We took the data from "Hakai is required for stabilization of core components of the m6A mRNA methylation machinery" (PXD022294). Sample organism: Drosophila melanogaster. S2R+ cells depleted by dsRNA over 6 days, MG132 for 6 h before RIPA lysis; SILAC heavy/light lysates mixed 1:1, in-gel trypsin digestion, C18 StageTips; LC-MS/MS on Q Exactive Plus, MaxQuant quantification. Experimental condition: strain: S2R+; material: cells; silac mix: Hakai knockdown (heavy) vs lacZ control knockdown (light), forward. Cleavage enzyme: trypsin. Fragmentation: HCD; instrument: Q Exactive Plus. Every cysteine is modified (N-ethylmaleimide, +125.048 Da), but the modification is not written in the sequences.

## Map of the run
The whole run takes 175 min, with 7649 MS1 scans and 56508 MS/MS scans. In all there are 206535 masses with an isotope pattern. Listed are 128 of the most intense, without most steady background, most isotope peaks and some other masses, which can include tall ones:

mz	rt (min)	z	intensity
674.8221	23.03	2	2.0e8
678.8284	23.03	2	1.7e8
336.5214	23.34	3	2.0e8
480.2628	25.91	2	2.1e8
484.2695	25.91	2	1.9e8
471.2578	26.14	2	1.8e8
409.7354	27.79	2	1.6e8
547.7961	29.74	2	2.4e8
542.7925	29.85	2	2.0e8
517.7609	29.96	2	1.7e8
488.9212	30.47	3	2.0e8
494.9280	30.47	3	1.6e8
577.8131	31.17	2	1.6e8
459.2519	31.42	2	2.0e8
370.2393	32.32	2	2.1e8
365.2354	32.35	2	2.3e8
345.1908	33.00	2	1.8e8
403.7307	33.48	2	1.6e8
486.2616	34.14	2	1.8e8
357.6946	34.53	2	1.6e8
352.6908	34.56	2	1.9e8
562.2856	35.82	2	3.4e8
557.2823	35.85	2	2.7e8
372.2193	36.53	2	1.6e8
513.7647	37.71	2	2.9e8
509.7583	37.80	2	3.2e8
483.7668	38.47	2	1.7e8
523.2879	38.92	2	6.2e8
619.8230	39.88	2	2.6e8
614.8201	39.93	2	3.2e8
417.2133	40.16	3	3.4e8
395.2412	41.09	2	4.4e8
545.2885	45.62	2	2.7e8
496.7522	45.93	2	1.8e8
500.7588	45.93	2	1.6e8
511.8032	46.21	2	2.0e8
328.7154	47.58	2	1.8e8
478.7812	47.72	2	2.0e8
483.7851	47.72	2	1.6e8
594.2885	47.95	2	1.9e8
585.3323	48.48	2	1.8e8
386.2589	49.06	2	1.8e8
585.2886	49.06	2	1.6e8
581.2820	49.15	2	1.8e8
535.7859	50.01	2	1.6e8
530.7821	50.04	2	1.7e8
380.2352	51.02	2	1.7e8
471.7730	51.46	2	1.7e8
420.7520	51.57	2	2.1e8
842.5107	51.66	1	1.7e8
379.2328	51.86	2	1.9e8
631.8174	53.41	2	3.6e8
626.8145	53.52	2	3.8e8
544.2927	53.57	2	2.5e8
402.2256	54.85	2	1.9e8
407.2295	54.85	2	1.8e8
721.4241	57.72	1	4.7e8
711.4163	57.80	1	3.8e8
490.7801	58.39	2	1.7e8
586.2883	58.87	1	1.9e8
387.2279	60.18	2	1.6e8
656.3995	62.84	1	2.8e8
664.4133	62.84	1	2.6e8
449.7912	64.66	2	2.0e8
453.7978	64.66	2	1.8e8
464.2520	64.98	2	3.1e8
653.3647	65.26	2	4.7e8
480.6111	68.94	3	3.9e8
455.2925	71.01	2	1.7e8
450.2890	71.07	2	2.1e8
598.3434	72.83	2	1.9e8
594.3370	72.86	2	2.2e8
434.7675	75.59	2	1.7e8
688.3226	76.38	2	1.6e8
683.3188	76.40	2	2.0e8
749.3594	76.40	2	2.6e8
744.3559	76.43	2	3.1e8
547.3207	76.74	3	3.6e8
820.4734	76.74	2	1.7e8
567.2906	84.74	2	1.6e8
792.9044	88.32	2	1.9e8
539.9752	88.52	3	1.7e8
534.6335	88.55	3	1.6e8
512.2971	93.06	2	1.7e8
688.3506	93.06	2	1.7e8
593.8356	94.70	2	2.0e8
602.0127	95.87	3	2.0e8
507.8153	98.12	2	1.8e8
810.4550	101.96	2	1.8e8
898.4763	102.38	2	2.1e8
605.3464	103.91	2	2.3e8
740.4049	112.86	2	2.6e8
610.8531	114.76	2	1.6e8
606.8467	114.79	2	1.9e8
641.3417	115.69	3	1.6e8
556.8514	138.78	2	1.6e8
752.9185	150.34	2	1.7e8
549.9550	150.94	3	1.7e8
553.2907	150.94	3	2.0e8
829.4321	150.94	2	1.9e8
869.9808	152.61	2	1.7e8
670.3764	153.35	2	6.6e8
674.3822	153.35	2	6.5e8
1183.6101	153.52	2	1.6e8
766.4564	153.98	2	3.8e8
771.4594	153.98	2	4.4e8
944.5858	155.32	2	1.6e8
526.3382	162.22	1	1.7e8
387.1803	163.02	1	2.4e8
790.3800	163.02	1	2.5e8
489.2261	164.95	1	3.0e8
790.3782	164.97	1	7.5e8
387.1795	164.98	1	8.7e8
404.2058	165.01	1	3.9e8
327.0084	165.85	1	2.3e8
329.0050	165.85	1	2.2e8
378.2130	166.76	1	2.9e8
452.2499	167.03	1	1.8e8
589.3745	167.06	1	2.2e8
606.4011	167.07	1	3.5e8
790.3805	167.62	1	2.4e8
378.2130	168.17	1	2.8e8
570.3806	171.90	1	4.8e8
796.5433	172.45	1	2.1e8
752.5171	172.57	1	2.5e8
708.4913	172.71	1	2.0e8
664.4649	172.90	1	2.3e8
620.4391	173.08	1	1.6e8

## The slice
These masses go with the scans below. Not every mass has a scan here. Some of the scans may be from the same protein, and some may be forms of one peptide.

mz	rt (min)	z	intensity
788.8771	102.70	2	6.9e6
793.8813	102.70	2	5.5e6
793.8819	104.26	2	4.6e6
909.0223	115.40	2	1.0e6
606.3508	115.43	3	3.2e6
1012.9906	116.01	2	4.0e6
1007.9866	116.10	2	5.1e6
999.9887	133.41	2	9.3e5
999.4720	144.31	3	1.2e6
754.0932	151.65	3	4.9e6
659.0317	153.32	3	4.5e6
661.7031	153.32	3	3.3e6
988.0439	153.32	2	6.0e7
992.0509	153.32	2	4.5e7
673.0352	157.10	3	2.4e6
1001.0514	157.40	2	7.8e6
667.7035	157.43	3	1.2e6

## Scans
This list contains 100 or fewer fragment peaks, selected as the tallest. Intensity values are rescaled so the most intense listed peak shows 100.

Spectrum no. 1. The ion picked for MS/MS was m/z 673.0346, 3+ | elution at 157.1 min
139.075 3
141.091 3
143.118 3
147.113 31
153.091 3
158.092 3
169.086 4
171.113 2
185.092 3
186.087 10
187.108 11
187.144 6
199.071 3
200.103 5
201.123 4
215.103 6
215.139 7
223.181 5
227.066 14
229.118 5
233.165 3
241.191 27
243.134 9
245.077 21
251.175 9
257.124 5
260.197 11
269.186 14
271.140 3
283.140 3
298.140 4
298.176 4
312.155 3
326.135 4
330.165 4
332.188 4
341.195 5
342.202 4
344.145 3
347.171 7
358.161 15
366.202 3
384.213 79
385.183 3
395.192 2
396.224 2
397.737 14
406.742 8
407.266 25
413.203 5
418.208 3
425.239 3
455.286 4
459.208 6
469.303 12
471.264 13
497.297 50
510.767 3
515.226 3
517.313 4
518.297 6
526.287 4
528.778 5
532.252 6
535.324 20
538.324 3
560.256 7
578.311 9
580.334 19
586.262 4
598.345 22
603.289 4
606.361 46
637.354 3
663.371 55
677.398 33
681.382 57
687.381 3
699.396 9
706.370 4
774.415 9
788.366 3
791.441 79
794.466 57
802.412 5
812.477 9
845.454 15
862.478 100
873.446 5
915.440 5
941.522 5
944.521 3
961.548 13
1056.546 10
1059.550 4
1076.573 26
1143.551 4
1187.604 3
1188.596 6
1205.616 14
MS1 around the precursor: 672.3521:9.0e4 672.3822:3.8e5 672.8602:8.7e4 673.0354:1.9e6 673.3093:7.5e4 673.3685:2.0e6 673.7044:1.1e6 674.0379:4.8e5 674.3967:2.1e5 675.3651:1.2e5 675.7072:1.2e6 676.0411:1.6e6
Peak identities:
143.12 → int. VA-CO
147.11 → y1
158.09 → int. AN-CO
171.11 → int. VA
186.09 → int. AN
187.11 → int. DV-CO
187.14 → int. IT-CO
200.10 → int. AQ
201.12 → int. LD-CO
215.10 → int. DV
215.14 → int. IT
227.07 → int. ED-H2O
229.12 → int. LD
241.19 → a2
243.13 → int. IE
245.08 → int. ED
251.18 → b2-H2O
257.12 → int. ANA
260.20 → y2
269.19 → b2
271.14 → int. AAQ
312.16 → int. DIT-H2O
326.14 → int. EDV-H2O
330.17 → int. DIT
342.20 → int. LDI
344.15 → int. EDV
347.17 → int. AQF
358.16 → int. IED
366.20 → b3-H2O
384.21 → b3
385.18 → int. NAAQ
396.22 → y7++
407.27 → y3
418.21 → int. AAQF
459.21 → int. TIED
469.30 → a4
497.30 → b4
517.31 → y4-H2O
518.30 → y4-NH3
535.32 → y4
580.33 → b5-H2O
598.35 → b5
606.36 → y5
677.40 → y6
681.38 → b6-H2O
699.40 → b6
774.42 → y7-NH3
791.44 → y7
794.47 → b7-H2O
812.48 → b7
845.45 → y8-NH3
862.48 → y8
941.52 → b8
944.52 → y9-NH3
961.55 → y9
1056.55 → b9
1059.55 → y10-NH3
1076.57 → y10
1187.60 → y11-H2O
1188.60 → y11-NH3
1205.62 → y11
Best candidate: [Acetyl]-LLDITTIEDVANAAQFIK (moderate)
Source protein: GTPase-GDP dissociation stimulator vimar (vimar, A1Z6S7), if the peptide is right

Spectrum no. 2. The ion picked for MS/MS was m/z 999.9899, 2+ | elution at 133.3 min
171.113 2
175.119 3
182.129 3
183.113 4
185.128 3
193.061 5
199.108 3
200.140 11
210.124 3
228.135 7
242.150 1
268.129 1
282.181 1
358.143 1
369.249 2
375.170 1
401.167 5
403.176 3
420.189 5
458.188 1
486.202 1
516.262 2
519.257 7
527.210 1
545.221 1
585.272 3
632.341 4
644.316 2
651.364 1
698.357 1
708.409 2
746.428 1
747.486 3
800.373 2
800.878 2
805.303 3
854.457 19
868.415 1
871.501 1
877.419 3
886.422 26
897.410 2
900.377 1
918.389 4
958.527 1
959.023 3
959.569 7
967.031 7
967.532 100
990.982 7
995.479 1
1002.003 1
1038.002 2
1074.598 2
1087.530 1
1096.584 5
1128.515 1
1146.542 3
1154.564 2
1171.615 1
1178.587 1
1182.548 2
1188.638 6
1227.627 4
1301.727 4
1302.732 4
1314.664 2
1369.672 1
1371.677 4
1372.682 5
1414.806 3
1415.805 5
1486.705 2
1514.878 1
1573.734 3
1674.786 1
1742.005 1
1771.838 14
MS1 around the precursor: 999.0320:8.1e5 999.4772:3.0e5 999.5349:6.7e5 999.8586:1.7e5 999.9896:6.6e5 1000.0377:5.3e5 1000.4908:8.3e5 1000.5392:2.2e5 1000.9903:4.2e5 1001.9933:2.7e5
Peak identities:
171.11 → int. PT-CO
175.12 → y1
199.11 → int. PT
200.14 → a2
210.12 → b2-H2O
228.14 → b2
242.15 → int. IQ
401.17 → int. PTSD
403.18 → y2
458.19 → int. PTSDG
516.26 → y3
545.22 → int. PTSDGS
644.32 → y4
854.46 → y6
877.42 → y15-H2O++
886.42 → y15++
967.53 → y7
990.98 → parent-H2O++
1096.58 → y8
1227.63 → y9
1314.66 → y10
1371.68 → y11
1372.68 → y11 isotope
1486.71 → y12
1573.73 → y13
1674.79 → y14
1771.84 → y15
Best candidate: QVPTSDGSMELPIQICR (very strong)
Source protein: GTPase-GDP dissociation stimulator vimar (vimar, A1Z6S7)

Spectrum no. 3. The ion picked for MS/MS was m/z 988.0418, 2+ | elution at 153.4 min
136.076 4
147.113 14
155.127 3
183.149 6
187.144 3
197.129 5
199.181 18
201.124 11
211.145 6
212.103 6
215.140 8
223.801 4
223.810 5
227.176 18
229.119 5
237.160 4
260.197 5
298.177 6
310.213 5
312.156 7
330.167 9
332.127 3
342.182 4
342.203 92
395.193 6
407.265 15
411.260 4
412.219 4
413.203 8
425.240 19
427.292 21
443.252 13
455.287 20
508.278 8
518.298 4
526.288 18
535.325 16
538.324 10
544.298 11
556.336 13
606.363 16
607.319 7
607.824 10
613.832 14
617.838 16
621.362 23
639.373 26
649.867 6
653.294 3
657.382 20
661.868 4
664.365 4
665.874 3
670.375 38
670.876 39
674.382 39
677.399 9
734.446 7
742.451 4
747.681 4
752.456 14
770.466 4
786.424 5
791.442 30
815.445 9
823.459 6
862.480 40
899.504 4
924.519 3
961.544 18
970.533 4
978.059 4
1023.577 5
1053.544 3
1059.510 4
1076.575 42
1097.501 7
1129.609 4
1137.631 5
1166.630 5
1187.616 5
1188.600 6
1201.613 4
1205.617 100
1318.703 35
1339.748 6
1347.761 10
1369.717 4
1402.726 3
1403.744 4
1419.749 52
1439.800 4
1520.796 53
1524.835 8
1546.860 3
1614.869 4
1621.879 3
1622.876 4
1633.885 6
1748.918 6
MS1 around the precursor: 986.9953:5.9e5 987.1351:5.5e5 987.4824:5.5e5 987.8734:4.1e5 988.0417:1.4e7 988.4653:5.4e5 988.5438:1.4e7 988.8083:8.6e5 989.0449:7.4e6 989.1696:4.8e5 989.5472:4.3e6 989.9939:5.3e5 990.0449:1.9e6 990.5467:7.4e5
Peak identities:
147.11 → y1
187.14 → int. IT-CO
197.13 → int. IT-H2O
199.18 → a2
201.12 → int. LD-CO
215.14 → int. IT
227.18 → b2
229.12 → int. LD
260.20 → y2
312.16 → int. DIT-H2O
330.17 → int. DIT
342.20 → b3
407.27 → y3
427.29 → a4
443.25 → int. LDIT
455.29 → b4
518.30 → y4-NH3
535.33 → y4
538.32 → b5-H2O
556.34 → b5
606.36 → y5
639.37 → b6-H2O
657.38 → b6
677.40 → y6
752.46 → b7-H2O
770.47 → b7
791.44 → y7
862.48 → y8
899.50 → b8
961.54 → y9
1076.58 → y10
1166.63 → b11-H2O
1187.62 → y11-H2O
1188.60 → y11-NH3
1205.62 → y11
1318.70 → y12
1369.72 → b13
1402.73 → y13-NH3
1419.75 → y13
1520.80 → y14
1633.89 → y15
1748.92 → y16
Best candidate: LLDITTIEDVANAAQFIK (very strong)
Source protein: GTPase-GDP dissociation stimulator vimar (vimar, A1Z6S7)

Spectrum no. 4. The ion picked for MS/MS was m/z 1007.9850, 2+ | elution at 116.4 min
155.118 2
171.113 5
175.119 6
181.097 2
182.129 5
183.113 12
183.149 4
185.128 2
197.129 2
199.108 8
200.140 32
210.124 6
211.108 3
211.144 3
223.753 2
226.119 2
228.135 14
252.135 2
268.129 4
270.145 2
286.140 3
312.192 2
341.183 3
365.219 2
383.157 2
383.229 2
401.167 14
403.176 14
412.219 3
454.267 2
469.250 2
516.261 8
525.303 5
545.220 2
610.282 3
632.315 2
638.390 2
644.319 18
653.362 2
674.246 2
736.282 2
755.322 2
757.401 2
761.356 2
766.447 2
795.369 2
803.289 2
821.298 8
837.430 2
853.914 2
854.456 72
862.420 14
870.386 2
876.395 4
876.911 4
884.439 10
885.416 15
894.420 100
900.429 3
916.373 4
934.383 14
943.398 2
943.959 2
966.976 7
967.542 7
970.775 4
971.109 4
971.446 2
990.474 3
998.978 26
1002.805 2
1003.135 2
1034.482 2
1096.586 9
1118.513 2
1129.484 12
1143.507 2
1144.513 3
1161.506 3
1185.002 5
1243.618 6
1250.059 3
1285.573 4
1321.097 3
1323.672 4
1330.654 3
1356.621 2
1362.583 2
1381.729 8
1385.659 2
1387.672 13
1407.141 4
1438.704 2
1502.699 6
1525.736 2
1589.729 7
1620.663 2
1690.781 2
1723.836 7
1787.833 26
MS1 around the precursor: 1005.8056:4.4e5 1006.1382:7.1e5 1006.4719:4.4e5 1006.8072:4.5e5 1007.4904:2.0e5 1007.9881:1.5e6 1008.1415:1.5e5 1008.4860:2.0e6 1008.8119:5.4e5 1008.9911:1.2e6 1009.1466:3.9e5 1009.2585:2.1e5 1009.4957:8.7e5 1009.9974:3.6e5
Compared with scan 2, the neutral mass is about 15.99 Da heavier. Shared peaks include that scan's b2, y1, y2, y3, y4, y6, y7 and y8. Moved by the same mass: that scan's y9 to 1243.62, y10 to 1330.65, y11 to 1387.67, y12 to 1502.70, y13 to 1589.73.
Peak identities:
171.11 → int. PT-CO
175.12 → y1
181.10 → int. PT-H2O
183.15 → int. LP-CO
197.13 → int. VP
199.11 → int. PT
200.14 → a2
210.12 → b2-H2O
211.11 → b2-NH3
211.14 → int. LP
228.14 → b2
268.13 → int. PTS-H2O
286.14 → int. PTS
401.17 → int. PTSD
403.18 → y2
516.26 → y3
545.22 → int. PTSDGS
610.28 → b6-H2O
644.32 → y4
755.32 → b8-NH3
757.40 → y5
795.37 → y13++
837.43 → y6-NH3
854.46 → y6
862.42 → y15-CH4SO++
885.42 → y15-H2O++
894.42 → y15++
943.96 → y16++
967.54 → y7
998.98 → parent-H2O++
1096.59 → y8
1143.51 → b11-H2O
1161.51 → b11
1243.62 → y9
1323.67 → y11-CH4SO
1330.65 → y10
1387.67 → y11
1438.70 → y12-CH4SO
1502.70 → y12
1525.74 → y13-CH4SO
1589.73 → y13
1690.78 → y14
1723.84 → y15-CH4SO
1787.83 → y15
Best candidate: QVPTSDGSM[Oxidation]ELPIQICR (very strong)
Source protein: GTPase-GDP dissociation stimulator vimar (vimar, A1Z6S7)

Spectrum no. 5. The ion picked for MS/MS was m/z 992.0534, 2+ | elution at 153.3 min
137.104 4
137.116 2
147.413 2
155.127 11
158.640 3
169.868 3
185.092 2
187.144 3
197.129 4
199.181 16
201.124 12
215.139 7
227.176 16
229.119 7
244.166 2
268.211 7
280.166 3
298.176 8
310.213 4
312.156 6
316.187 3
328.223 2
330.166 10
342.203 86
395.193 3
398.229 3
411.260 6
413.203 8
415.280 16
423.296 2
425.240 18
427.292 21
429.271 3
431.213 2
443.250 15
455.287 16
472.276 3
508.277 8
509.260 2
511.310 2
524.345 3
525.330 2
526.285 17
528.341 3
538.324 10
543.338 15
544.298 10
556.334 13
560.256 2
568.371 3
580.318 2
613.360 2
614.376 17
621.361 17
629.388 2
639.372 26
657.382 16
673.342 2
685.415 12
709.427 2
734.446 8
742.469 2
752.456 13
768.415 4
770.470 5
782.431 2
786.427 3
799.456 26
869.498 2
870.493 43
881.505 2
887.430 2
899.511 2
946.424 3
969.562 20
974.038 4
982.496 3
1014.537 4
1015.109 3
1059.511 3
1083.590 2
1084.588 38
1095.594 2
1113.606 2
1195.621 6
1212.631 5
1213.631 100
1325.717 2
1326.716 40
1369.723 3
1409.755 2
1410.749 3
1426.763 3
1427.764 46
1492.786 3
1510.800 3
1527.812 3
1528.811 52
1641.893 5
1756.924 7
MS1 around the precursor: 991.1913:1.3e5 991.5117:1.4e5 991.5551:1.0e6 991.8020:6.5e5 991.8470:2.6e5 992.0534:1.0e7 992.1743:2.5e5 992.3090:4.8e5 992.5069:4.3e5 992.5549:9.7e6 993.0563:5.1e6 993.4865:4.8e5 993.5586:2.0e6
Against scan 3, this peptide measures about 8.02 Da heavier. The peaks in common include that scan's b2, b3, b4, b5, b6, b7, b8 and b13. Shifted by that mass: scan 3's y3 to 415.28, y4 to 543.34, y5 to 614.38, y6 to 685.42, y7 to 799.46.
Peak identities:
137.12 → y1-H2O
155.13 → y1
187.14 → int. IT-CO
197.13 → int. IT-H2O
199.18 → a2
201.12 → int. LD-CO
215.14 → int. IT
227.18 → b2
229.12 → int. LD
268.21 → y2
298.18 → int. ITT-H2O
312.16 → int. DIT-H2O
316.19 → int. ITT
330.17 → int. DIT
342.20 → b3
415.28 → y3
427.29 → a4
429.27 → int. ITTI
431.21 → int. DITT
443.25 → int. LDIT
455.29 → b4
525.33 → y4-H2O
528.34 → a5
538.32 → b5-H2O
543.34 → y4
556.33 → b5
614.38 → y5
629.39 → a6
639.37 → b6-H2O
657.38 → b6
685.42 → y6
742.47 → a7
752.46 → b7-H2O
770.47 → b7
782.43 → y7-NH3
799.46 → y7
870.49 → y8
881.51 → b8-H2O
899.51 → b8
969.56 → y9
1014.54 → b9
1084.59 → y10
1095.59 → b10-H2O
1113.61 → b10
1195.62 → y11-H2O
1213.63 → y11
1326.72 → y12
1369.72 → b13
1409.76 → y13-H2O
1410.75 → y13-NH3
1427.76 → y13
1510.80 → y14-H2O
1528.81 → y14
1641.89 → y15
1756.92 → y16
Best candidate: LLDITTIEDVANAAQFIK[Label:13C(6)15N(2)] (very strong)
Source protein: GTPase-GDP dissociation stimulator vimar (vimar, A1Z6S7)

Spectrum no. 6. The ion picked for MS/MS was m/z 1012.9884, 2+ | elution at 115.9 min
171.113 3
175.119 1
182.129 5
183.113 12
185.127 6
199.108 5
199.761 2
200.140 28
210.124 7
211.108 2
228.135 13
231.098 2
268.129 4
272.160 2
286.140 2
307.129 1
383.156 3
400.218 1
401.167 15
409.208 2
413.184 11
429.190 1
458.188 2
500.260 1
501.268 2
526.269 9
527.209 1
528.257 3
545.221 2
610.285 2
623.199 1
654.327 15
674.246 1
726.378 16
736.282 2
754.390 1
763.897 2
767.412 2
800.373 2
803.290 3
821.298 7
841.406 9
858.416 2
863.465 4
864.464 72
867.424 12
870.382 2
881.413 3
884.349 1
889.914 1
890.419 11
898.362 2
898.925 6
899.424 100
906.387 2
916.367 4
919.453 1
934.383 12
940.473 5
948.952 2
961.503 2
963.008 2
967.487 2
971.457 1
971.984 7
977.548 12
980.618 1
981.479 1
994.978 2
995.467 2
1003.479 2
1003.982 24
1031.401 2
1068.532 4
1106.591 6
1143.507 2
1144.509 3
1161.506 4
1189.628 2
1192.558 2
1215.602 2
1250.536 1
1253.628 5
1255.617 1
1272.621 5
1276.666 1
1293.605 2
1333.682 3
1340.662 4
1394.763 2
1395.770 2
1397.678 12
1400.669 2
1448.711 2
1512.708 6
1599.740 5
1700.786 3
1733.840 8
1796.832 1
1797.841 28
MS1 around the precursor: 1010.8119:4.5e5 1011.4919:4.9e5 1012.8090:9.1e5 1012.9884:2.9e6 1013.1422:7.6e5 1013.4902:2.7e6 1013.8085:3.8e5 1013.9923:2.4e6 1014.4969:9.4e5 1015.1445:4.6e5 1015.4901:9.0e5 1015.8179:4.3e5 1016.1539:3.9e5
Relative to scan 4, the neutral mass is about 10.01 Da heavier. Recurring here: that scan's b2 and b11. Moved by the same mass: that scan's y1 to 185.13, y2 to 413.18, y3 to 526.27, y4 to 654.33, y5 to 767.41.
Peak identities:
171.11 → int. PT-CO
185.13 → y1
199.11 → int. PT
200.14 → a2
210.12 → b2-H2O
211.11 → b2-NH3
228.14 → b2
268.13 → int. PTS-H2O
286.14 → int. PTS
401.17 → int. PTSD
409.21 → b4-NH3
413.18 → y2
458.19 → int. PTSDG
526.27 → y3
545.22 → int. PTSDGS
610.29 → b6-H2O
654.33 → y4
767.41 → y5
800.37 → y13++
864.46 → y6
867.42 → y15-CH4SO++
890.42 → y15-H2O++
899.42 → y15++
948.95 → y16++
977.55 → y7
1003.98 → parent-H2O++
1031.40 → b10-NH3
1106.59 → y8
1143.51 → b11-H2O
1144.51 → b11-H2O isotope
1161.51 → b11
1189.63 → y9-CH4SO
1253.63 → y9
1276.67 → y10-CH4SO
1333.68 → y11-CH4SO
1340.66 → y10
1397.68 → y11
1448.71 → y12-CH4SO
1512.71 → y12
1599.74 → y13
1700.79 → y14
1733.84 → y15-CH4SO
1797.84 → y15
Best candidate: QVPTSDGSM[Oxidation]ELPIQICR[Label:13C(6)15N(4)] (very strong)
Source protein: GTPase-GDP dissociation stimulator vimar (vimar, A1Z6S7)

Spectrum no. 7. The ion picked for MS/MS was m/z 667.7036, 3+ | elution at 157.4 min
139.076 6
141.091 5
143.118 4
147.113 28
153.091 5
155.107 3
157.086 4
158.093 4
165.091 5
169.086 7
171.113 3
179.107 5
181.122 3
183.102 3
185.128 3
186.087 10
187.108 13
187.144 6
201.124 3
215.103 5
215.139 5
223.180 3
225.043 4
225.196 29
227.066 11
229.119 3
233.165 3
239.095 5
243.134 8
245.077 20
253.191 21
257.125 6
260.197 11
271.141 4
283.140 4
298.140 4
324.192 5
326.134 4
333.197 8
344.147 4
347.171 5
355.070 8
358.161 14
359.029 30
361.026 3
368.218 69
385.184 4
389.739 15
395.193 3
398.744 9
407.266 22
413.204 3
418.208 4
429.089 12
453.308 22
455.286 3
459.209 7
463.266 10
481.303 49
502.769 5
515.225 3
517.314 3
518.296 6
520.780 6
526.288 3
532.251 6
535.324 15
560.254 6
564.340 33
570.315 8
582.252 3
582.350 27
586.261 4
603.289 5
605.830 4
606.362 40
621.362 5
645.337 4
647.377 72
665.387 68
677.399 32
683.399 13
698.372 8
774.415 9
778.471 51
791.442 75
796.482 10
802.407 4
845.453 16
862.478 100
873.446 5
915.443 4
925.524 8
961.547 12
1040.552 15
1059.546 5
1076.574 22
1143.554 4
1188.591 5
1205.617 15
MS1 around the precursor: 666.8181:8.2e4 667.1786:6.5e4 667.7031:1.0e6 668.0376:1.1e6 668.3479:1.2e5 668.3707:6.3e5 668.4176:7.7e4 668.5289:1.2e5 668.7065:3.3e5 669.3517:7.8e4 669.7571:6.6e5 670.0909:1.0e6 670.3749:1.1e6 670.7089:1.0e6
Relative to scan 3, this peptide measures about 26.02 Da heavier. Shared peaks include scan 3's y4, y5, y6, y7, y8, y9, y10 and y11. Shifted by that mass: that scan's b2 to 253.19, b3 to 368.22, b4 to 481.30, b5 to 582.35, b6 to 683.40.
Peak identities:
143.12 → int. VA-CO
147.11 → y1
158.09 → int. AN-CO
171.11 → int. VA
186.09 → int. AN
187.11 → int. DV-CO
187.14 → int. IT-CO
201.12 → int. LD-CO
215.10 → int. DV
215.14 → int. IT
225.20 → a2
227.07 → int. ED-H2O
229.12 → int. LD
243.13 → int. IE
245.08 → int. ED
253.19 → b2
257.13 → int. ANA
260.20 → y2
271.14 → int. AAQ
326.13 → int. EDV-H2O
344.15 → int. EDV
347.17 → int. AQF
358.16 → int. IED
368.22 → b3
385.18 → int. NAAQ
407.27 → y3
418.21 → int. AAQF
453.31 → a4
459.21 → int. TIED
481.30 → b4
517.31 → y4-H2O
518.30 → y4-NH3
535.32 → y4
564.34 → b5-H2O
582.35 → b5
606.36 → y5
665.39 → b6-H2O
677.40 → y6
683.40 → b6
774.42 → y7-NH3
778.47 → b7-H2O
791.44 → y7
796.48 → b7
845.45 → y8-NH3
862.48 → y8
925.52 → b8
961.55 → y9
1040.55 → b9
1059.55 → y10-NH3
1076.57 → y10
1188.59 → y11-NH3
1205.62 → y11
Best candidate: [Delta:H(2)C(2)]-LLDITTIEDVANAAQFIK (strong)
Source protein: GTPase-GDP dissociation stimulator vimar (vimar, A1Z6S7)

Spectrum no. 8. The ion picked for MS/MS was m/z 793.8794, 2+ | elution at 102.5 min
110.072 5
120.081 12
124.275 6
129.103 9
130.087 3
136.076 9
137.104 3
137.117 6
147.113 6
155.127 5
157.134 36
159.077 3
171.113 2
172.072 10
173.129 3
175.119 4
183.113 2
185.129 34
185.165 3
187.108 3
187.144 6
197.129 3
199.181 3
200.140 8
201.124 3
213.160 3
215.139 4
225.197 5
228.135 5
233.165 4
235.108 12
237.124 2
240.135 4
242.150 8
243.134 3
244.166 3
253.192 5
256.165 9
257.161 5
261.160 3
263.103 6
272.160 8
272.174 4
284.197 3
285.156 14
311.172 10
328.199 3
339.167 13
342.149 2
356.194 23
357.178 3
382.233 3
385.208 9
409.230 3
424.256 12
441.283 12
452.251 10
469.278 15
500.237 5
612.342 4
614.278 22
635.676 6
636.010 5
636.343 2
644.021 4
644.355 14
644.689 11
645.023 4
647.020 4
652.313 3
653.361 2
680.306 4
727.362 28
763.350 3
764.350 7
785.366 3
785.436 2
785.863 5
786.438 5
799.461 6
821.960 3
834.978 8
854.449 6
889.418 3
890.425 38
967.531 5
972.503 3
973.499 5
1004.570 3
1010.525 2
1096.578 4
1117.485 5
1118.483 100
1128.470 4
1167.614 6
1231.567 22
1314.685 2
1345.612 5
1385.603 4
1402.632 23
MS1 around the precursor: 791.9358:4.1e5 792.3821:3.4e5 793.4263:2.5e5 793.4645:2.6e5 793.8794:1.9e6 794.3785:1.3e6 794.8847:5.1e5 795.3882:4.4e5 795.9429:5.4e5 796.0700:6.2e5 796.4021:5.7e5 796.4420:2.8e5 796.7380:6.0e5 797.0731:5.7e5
Peak identities:
136.08 → imm. Y
157.13 → a2
171.11 → int. LG
172.07 → int. GN
185.13 → b2
200.14 → int. NI-CO
228.14 → int. NI
242.15 → b3
256.17 → y2
285.16 → int. LGN
328.20 → a4
339.17 → b4-NH3
342.15 → int. IC
356.19 → b4
385.21 → y3
441.28 → a5
452.25 → b5-NH3
469.28 → b5
500.24 → y4
614.28 → y5
680.31 → b6-NH3
727.36 → y6
785.37 → parent-NH3++
785.86 → parent-NH3++ isotope
890.43 → y7
1118.48 → y8
1231.57 → y9
1345.61 → y10
1385.60 → b12-NH3
1402.63 → b12
Best candidate: ALGNICYLNDEAR[Label:13C(6)15N(4)] (very strong)
Source protein: GTPase-GDP dissociation stimulator vimar (vimar, A1Z6S7)

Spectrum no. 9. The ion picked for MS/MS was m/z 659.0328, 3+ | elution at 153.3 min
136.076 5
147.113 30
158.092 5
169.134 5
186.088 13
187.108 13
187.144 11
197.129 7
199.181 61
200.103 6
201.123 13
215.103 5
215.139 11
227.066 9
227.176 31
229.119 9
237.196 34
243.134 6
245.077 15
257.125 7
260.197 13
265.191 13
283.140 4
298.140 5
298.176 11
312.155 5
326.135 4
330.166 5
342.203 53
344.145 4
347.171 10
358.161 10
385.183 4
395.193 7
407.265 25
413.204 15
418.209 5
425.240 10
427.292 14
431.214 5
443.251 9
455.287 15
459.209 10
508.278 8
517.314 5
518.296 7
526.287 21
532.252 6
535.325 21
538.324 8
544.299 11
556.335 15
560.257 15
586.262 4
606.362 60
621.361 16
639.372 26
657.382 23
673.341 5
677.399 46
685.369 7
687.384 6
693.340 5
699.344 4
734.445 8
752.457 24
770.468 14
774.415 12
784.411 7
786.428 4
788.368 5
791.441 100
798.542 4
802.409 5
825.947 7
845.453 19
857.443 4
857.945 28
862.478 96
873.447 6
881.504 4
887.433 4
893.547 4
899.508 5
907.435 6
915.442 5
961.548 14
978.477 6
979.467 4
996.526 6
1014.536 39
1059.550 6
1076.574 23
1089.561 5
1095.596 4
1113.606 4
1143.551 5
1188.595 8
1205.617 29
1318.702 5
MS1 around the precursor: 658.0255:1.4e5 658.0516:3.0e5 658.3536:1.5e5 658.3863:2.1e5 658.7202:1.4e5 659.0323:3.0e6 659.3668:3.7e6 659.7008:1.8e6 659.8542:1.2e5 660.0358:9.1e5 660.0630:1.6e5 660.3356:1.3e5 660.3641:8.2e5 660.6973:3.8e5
The same neutral mass as scan 3, at another charge and at about the same time. Recurring here: that scan's y5, y6, y7, y8, y9, y10, y11 and y12.
Peak identities:
147.11 → y1
158.09 → int. AN-CO
186.09 → int. AN
187.11 → int. DV-CO
187.14 → int. IT-CO
197.13 → int. IT-H2O
199.18 → a2
200.10 → int. AQ
201.12 → int. LD-CO
215.10 → int. DV
215.14 → int. IT
227.07 → int. ED-H2O
227.18 → b2
229.12 → int. LD
243.13 → int. IE
245.08 → int. ED
257.13 → int. ANA
260.20 → y2
312.16 → int. DIT-H2O
326.14 → int. EDV-H2O
330.17 → int. DIT
342.20 → b3
344.15 → int. EDV
347.17 → int. AQF
358.16 → int. IED
385.18 → int. NAAQ
407.27 → y3
418.21 → int. AAQF
427.29 → a4
431.21 → int. DITT
443.25 → int. LDIT
455.29 → b4
459.21 → int. TIED
517.31 → y4-H2O
518.30 → y4-NH3
535.33 → y4
538.32 → b5-H2O
556.34 → b5
606.36 → y5
639.37 → b6-H2O
657.38 → b6
677.40 → y6
752.46 → b7-H2O
770.47 → b7
774.42 → y7-NH3
791.44 → y7
845.45 → y8-NH3
862.48 → y8
881.50 → b8-H2O
899.51 → b8
961.55 → y9
996.53 → b9-H2O
1014.54 → b9
1059.55 → y10-NH3
1076.57 → y10
1095.60 → b10-H2O
1113.61 → b10
1188.60 → y11-NH3
1205.62 → y11
1318.70 → y12
Best candidate: LLDITTIEDVANAAQFIK (very strong)
Source protein: GTPase-GDP dissociation stimulator vimar (vimar, A1Z6S7)

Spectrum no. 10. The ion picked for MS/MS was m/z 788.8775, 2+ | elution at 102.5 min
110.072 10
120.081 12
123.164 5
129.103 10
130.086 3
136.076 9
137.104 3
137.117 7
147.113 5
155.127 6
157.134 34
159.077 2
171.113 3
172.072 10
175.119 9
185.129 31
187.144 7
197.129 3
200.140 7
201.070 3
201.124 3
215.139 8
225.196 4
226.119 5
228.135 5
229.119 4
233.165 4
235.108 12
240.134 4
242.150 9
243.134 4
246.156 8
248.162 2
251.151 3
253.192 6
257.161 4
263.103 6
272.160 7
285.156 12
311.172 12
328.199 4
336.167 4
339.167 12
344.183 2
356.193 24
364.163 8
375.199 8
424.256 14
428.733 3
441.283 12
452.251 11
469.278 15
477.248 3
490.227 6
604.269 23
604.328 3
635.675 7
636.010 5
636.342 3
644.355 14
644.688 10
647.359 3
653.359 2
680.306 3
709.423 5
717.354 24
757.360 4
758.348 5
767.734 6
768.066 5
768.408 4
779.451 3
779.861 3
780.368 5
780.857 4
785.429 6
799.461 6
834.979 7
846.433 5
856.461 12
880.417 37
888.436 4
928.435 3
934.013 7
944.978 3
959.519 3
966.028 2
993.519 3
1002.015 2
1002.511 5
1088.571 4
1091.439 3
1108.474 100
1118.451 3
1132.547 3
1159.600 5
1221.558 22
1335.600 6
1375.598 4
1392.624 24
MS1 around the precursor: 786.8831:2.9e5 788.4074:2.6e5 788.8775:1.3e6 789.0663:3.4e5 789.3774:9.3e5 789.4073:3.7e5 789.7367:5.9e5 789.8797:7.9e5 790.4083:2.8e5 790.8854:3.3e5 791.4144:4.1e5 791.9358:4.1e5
Relative to scan 8, the neutral mass is about 10.00 Da lighter. Shared peaks include scan 8's b2, b3, b4 and b5. Shifted by that mass: scan 8's y2 to 246.16, y3 to 375.20, y4 to 490.23, y5 to 604.27, y6 to 717.35.
Peak identities:
136.08 → imm. Y
157.13 → a2
171.11 → int. LG
172.07 → int. GN
175.12 → y1
185.13 → b2
200.14 → int. NI-CO
228.14 → int. NI
242.15 → b3
246.16 → y2
285.16 → int. LGN
328.20 → a4
339.17 → b4-NH3
356.19 → b4
375.20 → y3
441.28 → a5
452.25 → b5-NH3
469.28 → b5
490.23 → y4
604.27 → y5
680.31 → b6-NH3
717.35 → y6
780.37 → parent-NH3++
880.42 → y7
1091.44 → y8-NH3
1108.47 → y8
1221.56 → y9
1335.60 → y10
1375.60 → y11-NH3
1392.62 → y11
Best candidate: ALGNICYLNDEAR (very strong)
Source protein: GTPase-GDP dissociation stimulator vimar (vimar, A1Z6S7)

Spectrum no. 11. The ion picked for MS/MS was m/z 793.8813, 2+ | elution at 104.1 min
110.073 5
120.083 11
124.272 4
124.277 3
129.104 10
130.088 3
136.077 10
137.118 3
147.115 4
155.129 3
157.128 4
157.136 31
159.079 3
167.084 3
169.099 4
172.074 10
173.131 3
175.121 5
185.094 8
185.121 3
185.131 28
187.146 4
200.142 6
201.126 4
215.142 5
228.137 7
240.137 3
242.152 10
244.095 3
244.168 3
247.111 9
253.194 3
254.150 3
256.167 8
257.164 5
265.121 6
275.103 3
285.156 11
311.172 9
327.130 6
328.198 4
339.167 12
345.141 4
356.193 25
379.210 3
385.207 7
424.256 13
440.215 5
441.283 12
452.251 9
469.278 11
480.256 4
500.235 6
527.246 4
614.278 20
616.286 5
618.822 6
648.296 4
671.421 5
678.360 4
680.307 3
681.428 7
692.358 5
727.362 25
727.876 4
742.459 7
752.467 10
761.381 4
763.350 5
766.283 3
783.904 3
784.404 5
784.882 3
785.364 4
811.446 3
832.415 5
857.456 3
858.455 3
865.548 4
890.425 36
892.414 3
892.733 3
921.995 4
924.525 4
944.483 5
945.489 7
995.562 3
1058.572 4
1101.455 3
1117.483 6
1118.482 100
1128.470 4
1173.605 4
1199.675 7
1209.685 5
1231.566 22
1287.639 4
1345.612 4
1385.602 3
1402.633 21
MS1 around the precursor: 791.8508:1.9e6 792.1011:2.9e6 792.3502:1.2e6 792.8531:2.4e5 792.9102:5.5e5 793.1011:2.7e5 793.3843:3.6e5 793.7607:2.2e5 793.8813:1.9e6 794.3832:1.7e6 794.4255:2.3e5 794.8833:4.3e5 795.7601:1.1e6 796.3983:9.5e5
The same precursor as scan 8, but 2 min later. The peaks in common include that scan's y3, y4, y5, y6, y7, y8, y9 and y10.
Peak identities:
136.08 → imm. Y
157.14 → a2
172.07 → int. GN
185.13 → b2
200.14 → int. NI-CO
228.14 → int. NI
242.15 → b3
256.17 → y2
285.16 → int. LGN
328.20 → a4
339.17 → b4-NH3
356.19 → b4
385.21 → y3
441.28 → a5
452.25 → b5-NH3
469.28 → b5
500.24 → y4
614.28 → y5
616.29 → y9++
680.31 → b6-NH3
727.36 → y6
784.88 → parent-H2O++
785.36 → parent-NH3++
890.43 → y7
1101.46 → y8-NH3
1118.48 → y8
1231.57 → y9
1345.61 → y10
1385.60 → b12-NH3
1402.63 → b12
Best candidate: ALGNICYLNDEAR[Label:13C(6)15N(4)] (very strong)
Source protein: GTPase-GDP dissociation stimulator vimar (vimar, A1Z6S7)

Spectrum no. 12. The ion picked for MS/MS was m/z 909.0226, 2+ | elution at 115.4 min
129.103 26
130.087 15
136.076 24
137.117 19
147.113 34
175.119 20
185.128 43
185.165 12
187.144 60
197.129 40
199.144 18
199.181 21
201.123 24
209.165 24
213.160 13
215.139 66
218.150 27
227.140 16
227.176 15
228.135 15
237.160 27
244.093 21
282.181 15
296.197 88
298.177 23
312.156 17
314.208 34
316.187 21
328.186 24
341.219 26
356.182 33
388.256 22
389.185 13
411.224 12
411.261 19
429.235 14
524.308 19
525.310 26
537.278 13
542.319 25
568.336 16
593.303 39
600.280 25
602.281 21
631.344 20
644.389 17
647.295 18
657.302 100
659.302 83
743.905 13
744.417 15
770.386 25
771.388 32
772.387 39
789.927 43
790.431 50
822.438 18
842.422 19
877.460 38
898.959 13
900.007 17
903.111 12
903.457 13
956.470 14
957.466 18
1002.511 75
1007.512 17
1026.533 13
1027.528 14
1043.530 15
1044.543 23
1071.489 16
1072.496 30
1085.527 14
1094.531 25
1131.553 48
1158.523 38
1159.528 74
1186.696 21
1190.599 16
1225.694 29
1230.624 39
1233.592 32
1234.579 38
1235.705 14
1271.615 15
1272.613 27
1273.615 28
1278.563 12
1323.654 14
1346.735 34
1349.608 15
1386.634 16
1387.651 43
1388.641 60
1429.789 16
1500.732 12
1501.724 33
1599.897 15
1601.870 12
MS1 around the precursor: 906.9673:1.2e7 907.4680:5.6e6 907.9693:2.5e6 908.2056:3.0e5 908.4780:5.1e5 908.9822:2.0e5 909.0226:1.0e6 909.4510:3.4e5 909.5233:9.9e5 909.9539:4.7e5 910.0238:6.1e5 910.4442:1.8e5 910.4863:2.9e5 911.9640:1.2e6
Peak identities:
129.10 → y1-H2O
130.09 → y1-NH3
136.08 → imm. Y
147.11 → y1
201.12 → y2-NH3
218.15 → y2
314.21 → y3-NH3
388.26 → y4
631.34 → y7
743.91 → b15++
900.01 → parent-H2O++
1186.70 → b11
1429.79 → b14
1599.90 → b16
Best candidate: VRGGLLSNYLLGGEGLAK (strong)
Source protein: GTPase-GDP dissociation stimulator vimar (vimar, A1Z6S7)

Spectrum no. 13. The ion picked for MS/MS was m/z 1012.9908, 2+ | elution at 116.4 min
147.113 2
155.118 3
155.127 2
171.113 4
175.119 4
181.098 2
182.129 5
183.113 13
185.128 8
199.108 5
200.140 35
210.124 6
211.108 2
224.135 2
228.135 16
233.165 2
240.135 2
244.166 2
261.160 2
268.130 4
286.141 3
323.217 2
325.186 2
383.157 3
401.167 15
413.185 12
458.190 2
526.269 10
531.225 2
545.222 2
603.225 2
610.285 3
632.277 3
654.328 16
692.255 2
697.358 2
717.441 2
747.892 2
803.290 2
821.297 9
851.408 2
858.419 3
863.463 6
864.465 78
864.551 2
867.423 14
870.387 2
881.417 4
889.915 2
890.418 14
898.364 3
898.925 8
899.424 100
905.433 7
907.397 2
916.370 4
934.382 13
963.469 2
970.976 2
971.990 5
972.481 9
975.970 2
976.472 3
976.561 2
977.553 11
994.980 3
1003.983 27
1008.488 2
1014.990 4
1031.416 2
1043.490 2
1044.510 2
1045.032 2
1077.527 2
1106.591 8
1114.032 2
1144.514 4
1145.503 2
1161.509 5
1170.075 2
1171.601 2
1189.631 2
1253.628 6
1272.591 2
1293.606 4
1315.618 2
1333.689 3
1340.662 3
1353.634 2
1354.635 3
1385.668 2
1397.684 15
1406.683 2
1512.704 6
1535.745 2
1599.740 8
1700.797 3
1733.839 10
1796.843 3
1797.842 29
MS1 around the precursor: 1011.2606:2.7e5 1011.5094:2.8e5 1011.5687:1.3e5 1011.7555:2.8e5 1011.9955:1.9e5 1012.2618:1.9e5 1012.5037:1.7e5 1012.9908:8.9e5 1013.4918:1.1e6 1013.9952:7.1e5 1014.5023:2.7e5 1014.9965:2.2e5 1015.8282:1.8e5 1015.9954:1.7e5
Same precursor as scan 6 and at about the same time. Recurring here: scan 6's y9, y10, y11, y12, y13, y14, y15 and y15++.
Peak identities:
171.11 → int. PT-CO
181.10 → int. PT-H2O
185.13 → y1
199.11 → int. PT
200.14 → a2
210.12 → b2-H2O
211.11 → b2-NH3
228.14 → b2
268.13 → int. PTS-H2O
286.14 → int. PTS
325.19 → b3
401.17 → int. PTSD
413.19 → y2
458.19 → int. PTSDG
526.27 → y3
545.22 → int. PTSDGS
610.29 → b6-H2O
654.33 → y4
864.47 → y6
867.42 → y15-CH4SO++
890.42 → y15-H2O++
899.42 → y15++
977.55 → y7
1003.98 → parent-H2O++
1106.59 → y8
1161.51 → b11
1189.63 → y9-CH4SO
1253.63 → y9
1333.69 → y11-CH4SO
1340.66 → y10
1353.63 → b13-H2O
1354.64 → b13-H2O isotope
1397.68 → y11
1512.70 → y12
1535.75 → y13-CH4SO
1599.74 → y13
1700.80 → y14
1733.84 → y15-CH4SO
1797.84 → y15
Best candidate: QVPTSDGSM[Oxidation]ELPIQICR[Label:13C(6)15N(4)] (very strong)
Source protein: GTPase-GDP dissociation stimulator vimar (vimar, A1Z6S7)

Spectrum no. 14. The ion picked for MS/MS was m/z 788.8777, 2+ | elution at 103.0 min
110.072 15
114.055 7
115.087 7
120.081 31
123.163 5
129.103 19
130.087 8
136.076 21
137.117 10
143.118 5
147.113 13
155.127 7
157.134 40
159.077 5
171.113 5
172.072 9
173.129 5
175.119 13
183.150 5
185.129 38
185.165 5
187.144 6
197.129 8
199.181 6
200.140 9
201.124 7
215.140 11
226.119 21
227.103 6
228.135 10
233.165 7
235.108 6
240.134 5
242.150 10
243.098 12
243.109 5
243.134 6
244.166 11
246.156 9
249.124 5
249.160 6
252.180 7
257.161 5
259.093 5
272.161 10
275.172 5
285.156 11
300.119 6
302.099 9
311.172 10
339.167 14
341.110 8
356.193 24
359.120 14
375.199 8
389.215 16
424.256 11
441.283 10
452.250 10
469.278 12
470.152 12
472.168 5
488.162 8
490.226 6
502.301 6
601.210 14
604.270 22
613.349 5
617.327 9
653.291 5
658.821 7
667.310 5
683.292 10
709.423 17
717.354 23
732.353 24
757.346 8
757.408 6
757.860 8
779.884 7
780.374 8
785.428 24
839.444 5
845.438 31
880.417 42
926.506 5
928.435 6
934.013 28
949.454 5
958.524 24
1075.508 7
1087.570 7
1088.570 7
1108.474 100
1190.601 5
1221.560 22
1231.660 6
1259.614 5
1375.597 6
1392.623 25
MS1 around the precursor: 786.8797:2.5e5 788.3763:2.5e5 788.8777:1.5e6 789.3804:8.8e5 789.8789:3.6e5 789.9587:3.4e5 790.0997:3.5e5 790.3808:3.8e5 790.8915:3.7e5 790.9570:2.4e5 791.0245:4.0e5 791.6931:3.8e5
The same precursor as scan 10 and at about the same time. The peaks in common include that scan's y3, y4, y5, y6, y7, y8, y9 and y11.
Peak identities:
136.08 → imm. Y
157.13 → a2
175.12 → y1
185.13 → b2
242.15 → b3
246.16 → y2
285.16 → int. LGN
339.17 → b4-NH3
341.11 → int. NDE-H2O
356.19 → b4
359.12 → int. NDE
375.20 → y3
441.28 → a5
452.25 → b5-NH3
469.28 → b5
490.23 → y4
604.27 → y5
717.35 → y6
880.42 → y7
1108.47 → y8
1221.56 → y9
1375.60 → y11-NH3
1392.62 → y11
Best candidate: ALGNICYLNDEAR (very strong)
Source protein: GTPase-GDP dissociation stimulator vimar (vimar, A1Z6S7)

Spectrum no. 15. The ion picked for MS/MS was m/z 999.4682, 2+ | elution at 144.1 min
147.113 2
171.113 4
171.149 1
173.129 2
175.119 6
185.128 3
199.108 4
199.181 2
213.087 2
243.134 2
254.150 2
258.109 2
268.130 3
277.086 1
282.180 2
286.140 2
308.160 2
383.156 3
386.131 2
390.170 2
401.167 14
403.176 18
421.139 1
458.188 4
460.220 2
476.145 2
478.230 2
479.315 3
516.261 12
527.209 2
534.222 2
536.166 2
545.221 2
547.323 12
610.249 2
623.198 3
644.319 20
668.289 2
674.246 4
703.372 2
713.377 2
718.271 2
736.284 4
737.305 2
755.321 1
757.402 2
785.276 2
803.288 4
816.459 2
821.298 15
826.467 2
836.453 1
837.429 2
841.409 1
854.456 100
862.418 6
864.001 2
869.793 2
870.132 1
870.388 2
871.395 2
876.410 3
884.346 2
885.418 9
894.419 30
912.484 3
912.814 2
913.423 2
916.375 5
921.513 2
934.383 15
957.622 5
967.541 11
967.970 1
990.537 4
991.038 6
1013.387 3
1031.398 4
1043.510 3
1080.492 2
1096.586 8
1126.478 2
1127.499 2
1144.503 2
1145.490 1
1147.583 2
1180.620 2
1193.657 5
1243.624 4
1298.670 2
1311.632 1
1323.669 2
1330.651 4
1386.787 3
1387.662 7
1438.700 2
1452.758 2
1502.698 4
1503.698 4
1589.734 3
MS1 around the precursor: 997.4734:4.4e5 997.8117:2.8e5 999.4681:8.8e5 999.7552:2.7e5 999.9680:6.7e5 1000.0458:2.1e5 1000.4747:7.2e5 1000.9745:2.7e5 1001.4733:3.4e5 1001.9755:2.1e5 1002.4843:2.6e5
Compared with scan 4, this peptide measures about 17.03 Da lighter. The peaks in common include scan 4's y7, y8, y9, y10, y11, y12, y13 and y15++.
Peak identities:
171.11 → int. PT-CO
175.12 → y1
199.11 → int. PT
243.13 → int. EL
268.13 → int. PTS-H2O
277.09 → int. M[Oxidation]E
286.14 → int. PTS
308.16 → b3
390.17 → int. M[Oxidation]EL
401.17 → int. PTSD
403.18 → y2
421.14 → int. GSM[Oxidation]E
458.19 → int. PTSDG
478.23 → b5-H2O
516.26 → y3
545.22 → int. PTSDGS
644.32 → y4
668.29 → b7
737.31 → b8-H2O
755.32 → b8
757.40 → y5
837.43 → y6-NH3
854.46 → y6
862.42 → y15-CH4SO++
884.35 → b9-H2O
885.42 → y15-H2O++
894.42 → y15++
967.54 → y7
1013.39 → b10-H2O
1031.40 → b10
1080.49 → b11-CH4SO
1096.59 → y8
1126.48 → b11-H2O
1243.62 → y9
1323.67 → y11-CH4SO
1330.65 → y10
1387.66 → y11
1438.70 → y12-CH4SO
1502.70 → y12
1503.70 → y12 isotope
1589.73 → y13
Best candidate: [Gln->pyro-Glu]-QVPTSDGSM[Oxidation]ELPIQICR (very strong)
Source protein: GTPase-GDP dissociation stimulator vimar (vimar, A1Z6S7)

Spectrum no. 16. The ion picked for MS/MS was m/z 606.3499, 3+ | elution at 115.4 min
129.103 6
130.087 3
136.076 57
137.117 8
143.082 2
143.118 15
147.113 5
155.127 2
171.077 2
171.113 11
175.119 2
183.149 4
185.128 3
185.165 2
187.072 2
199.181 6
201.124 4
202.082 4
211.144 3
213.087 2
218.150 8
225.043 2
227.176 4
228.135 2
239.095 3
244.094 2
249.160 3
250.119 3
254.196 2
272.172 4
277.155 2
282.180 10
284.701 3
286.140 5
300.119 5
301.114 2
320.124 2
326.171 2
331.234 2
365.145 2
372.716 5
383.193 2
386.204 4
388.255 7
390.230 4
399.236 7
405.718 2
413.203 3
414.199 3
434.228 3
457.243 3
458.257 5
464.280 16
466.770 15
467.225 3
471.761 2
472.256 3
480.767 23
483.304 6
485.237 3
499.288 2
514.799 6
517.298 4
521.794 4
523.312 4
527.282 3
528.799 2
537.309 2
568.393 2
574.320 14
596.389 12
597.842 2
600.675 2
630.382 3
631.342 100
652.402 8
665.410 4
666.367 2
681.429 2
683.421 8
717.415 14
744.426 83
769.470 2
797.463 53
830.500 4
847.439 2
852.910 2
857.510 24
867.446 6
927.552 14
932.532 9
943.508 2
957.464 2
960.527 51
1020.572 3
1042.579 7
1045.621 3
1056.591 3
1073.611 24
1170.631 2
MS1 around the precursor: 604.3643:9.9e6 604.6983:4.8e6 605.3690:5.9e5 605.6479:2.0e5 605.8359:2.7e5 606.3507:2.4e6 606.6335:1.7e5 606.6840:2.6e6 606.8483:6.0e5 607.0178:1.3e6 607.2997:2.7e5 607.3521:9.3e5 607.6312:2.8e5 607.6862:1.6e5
Same neutral mass as scan 12, at another charge and at about the same time. Recurring here: scan 12's y1, y2, y4 and y7.
Peak identities:
129.10 → y1-H2O
130.09 → y1-NH3
136.08 → imm. Y
147.11 → y1
185.13 → int. LA
187.07 → int. GE
199.18 → int. LL-CO
201.12 → y2-NH3
202.08 → int. SN
218.15 → y2
227.18 → int. LL
228.14 → int. GGL
244.09 → int. GGE
249.16 → int. YL-CO
277.16 → int. YL
301.11 → int. GGEG
331.23 → y3
365.15 → int. SNY
372.72 → y8++
388.26 → y4
390.23 → b8-H2O++
399.24 → b8++
471.76 → b9-H2O++
472.26 → b9-NH3++
480.77 → b9++
483.30 → b5
499.29 → y5-H2O
517.30 → y5
528.80 → b10-NH3++
537.31 → b10++
568.39 → a6
574.32 → y6
596.39 → b6
600.68 → parent-NH3+++
631.34 → y7
665.41 → b7-H2O
683.42 → b7
744.43 → y8
769.47 → a8
797.46 → b8
857.51 → y9
932.53 → a9
943.51 → b9-NH3
960.53 → b9
1020.57 → y10
1045.62 → a10
1056.59 → b10-NH3
1073.61 → b10
Best candidate: VRGGLLSNYLLGGEGLAK (very strong)
Source protein: GTPase-GDP dissociation stimulator vimar (vimar, A1Z6S7)
Probably mixed in: GIDPISLDALAK, charge 2, m/z 606.85; its peaks: b2 171.11, b3 286.14, b4 383.19, y6 630.38, y7 717.42, y8 830.50, y9 927.55, y10 1042.58

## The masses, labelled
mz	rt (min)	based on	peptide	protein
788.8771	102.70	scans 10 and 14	ALGNICYLNDEAR	vimar
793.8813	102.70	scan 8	ALGNICYLNDEAR[Label:13C(6)15N(4)]	vimar
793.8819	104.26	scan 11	ALGNICYLNDEAR[Label:13C(6)15N(4)]	vimar
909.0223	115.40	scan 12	VRGGLLSNYLLGGEGLAK	vimar
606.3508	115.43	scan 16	VRGGLLSNYLLGGEGLAK	vimar
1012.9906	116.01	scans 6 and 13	QVPTSDGSM[Oxidation]ELPIQICR[Label:13C(6)15N(4)]	vimar
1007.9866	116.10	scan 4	QVPTSDGSM[Oxidation]ELPIQICR	vimar
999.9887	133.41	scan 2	QVPTSDGSMELPIQICR	vimar
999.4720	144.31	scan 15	[Gln->pyro-Glu]-QVPTSDGSM[Oxidation]ELPIQICR	vimar
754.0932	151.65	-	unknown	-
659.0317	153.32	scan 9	LLDITTIEDVANAAQFIK	vimar
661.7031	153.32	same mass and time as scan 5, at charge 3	LLDITTIEDVANAAQFIK[Label:13C(6)15N(2)]	vimar
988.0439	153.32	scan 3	LLDITTIEDVANAAQFIK	vimar
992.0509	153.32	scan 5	LLDITTIEDVANAAQFIK[Label:13C(6)15N(2)]	vimar
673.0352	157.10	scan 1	[Acetyl]-LLDITTIEDVANAAQFIK (uncertain)	vimar, if the peptide is right
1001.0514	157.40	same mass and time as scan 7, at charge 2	[Delta:H(2)C(2)]-LLDITTIEDVANAAQFIK	vimar
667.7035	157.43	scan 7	[Delta:H(2)C(2)]-LLDITTIEDVANAAQFIK	vimar

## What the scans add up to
- Scans 2, 3, 4, 5, 6, 7, 8, 9, 10, 11, 12, 13, 14, 15 and 16: 4 peptides of GTPase-GDP dissociation stimulator vimar (vimar, A1Z6S7). These scans cover residues 95-124 and 139-174 of its 635 residues. Scan 1 may belong here too.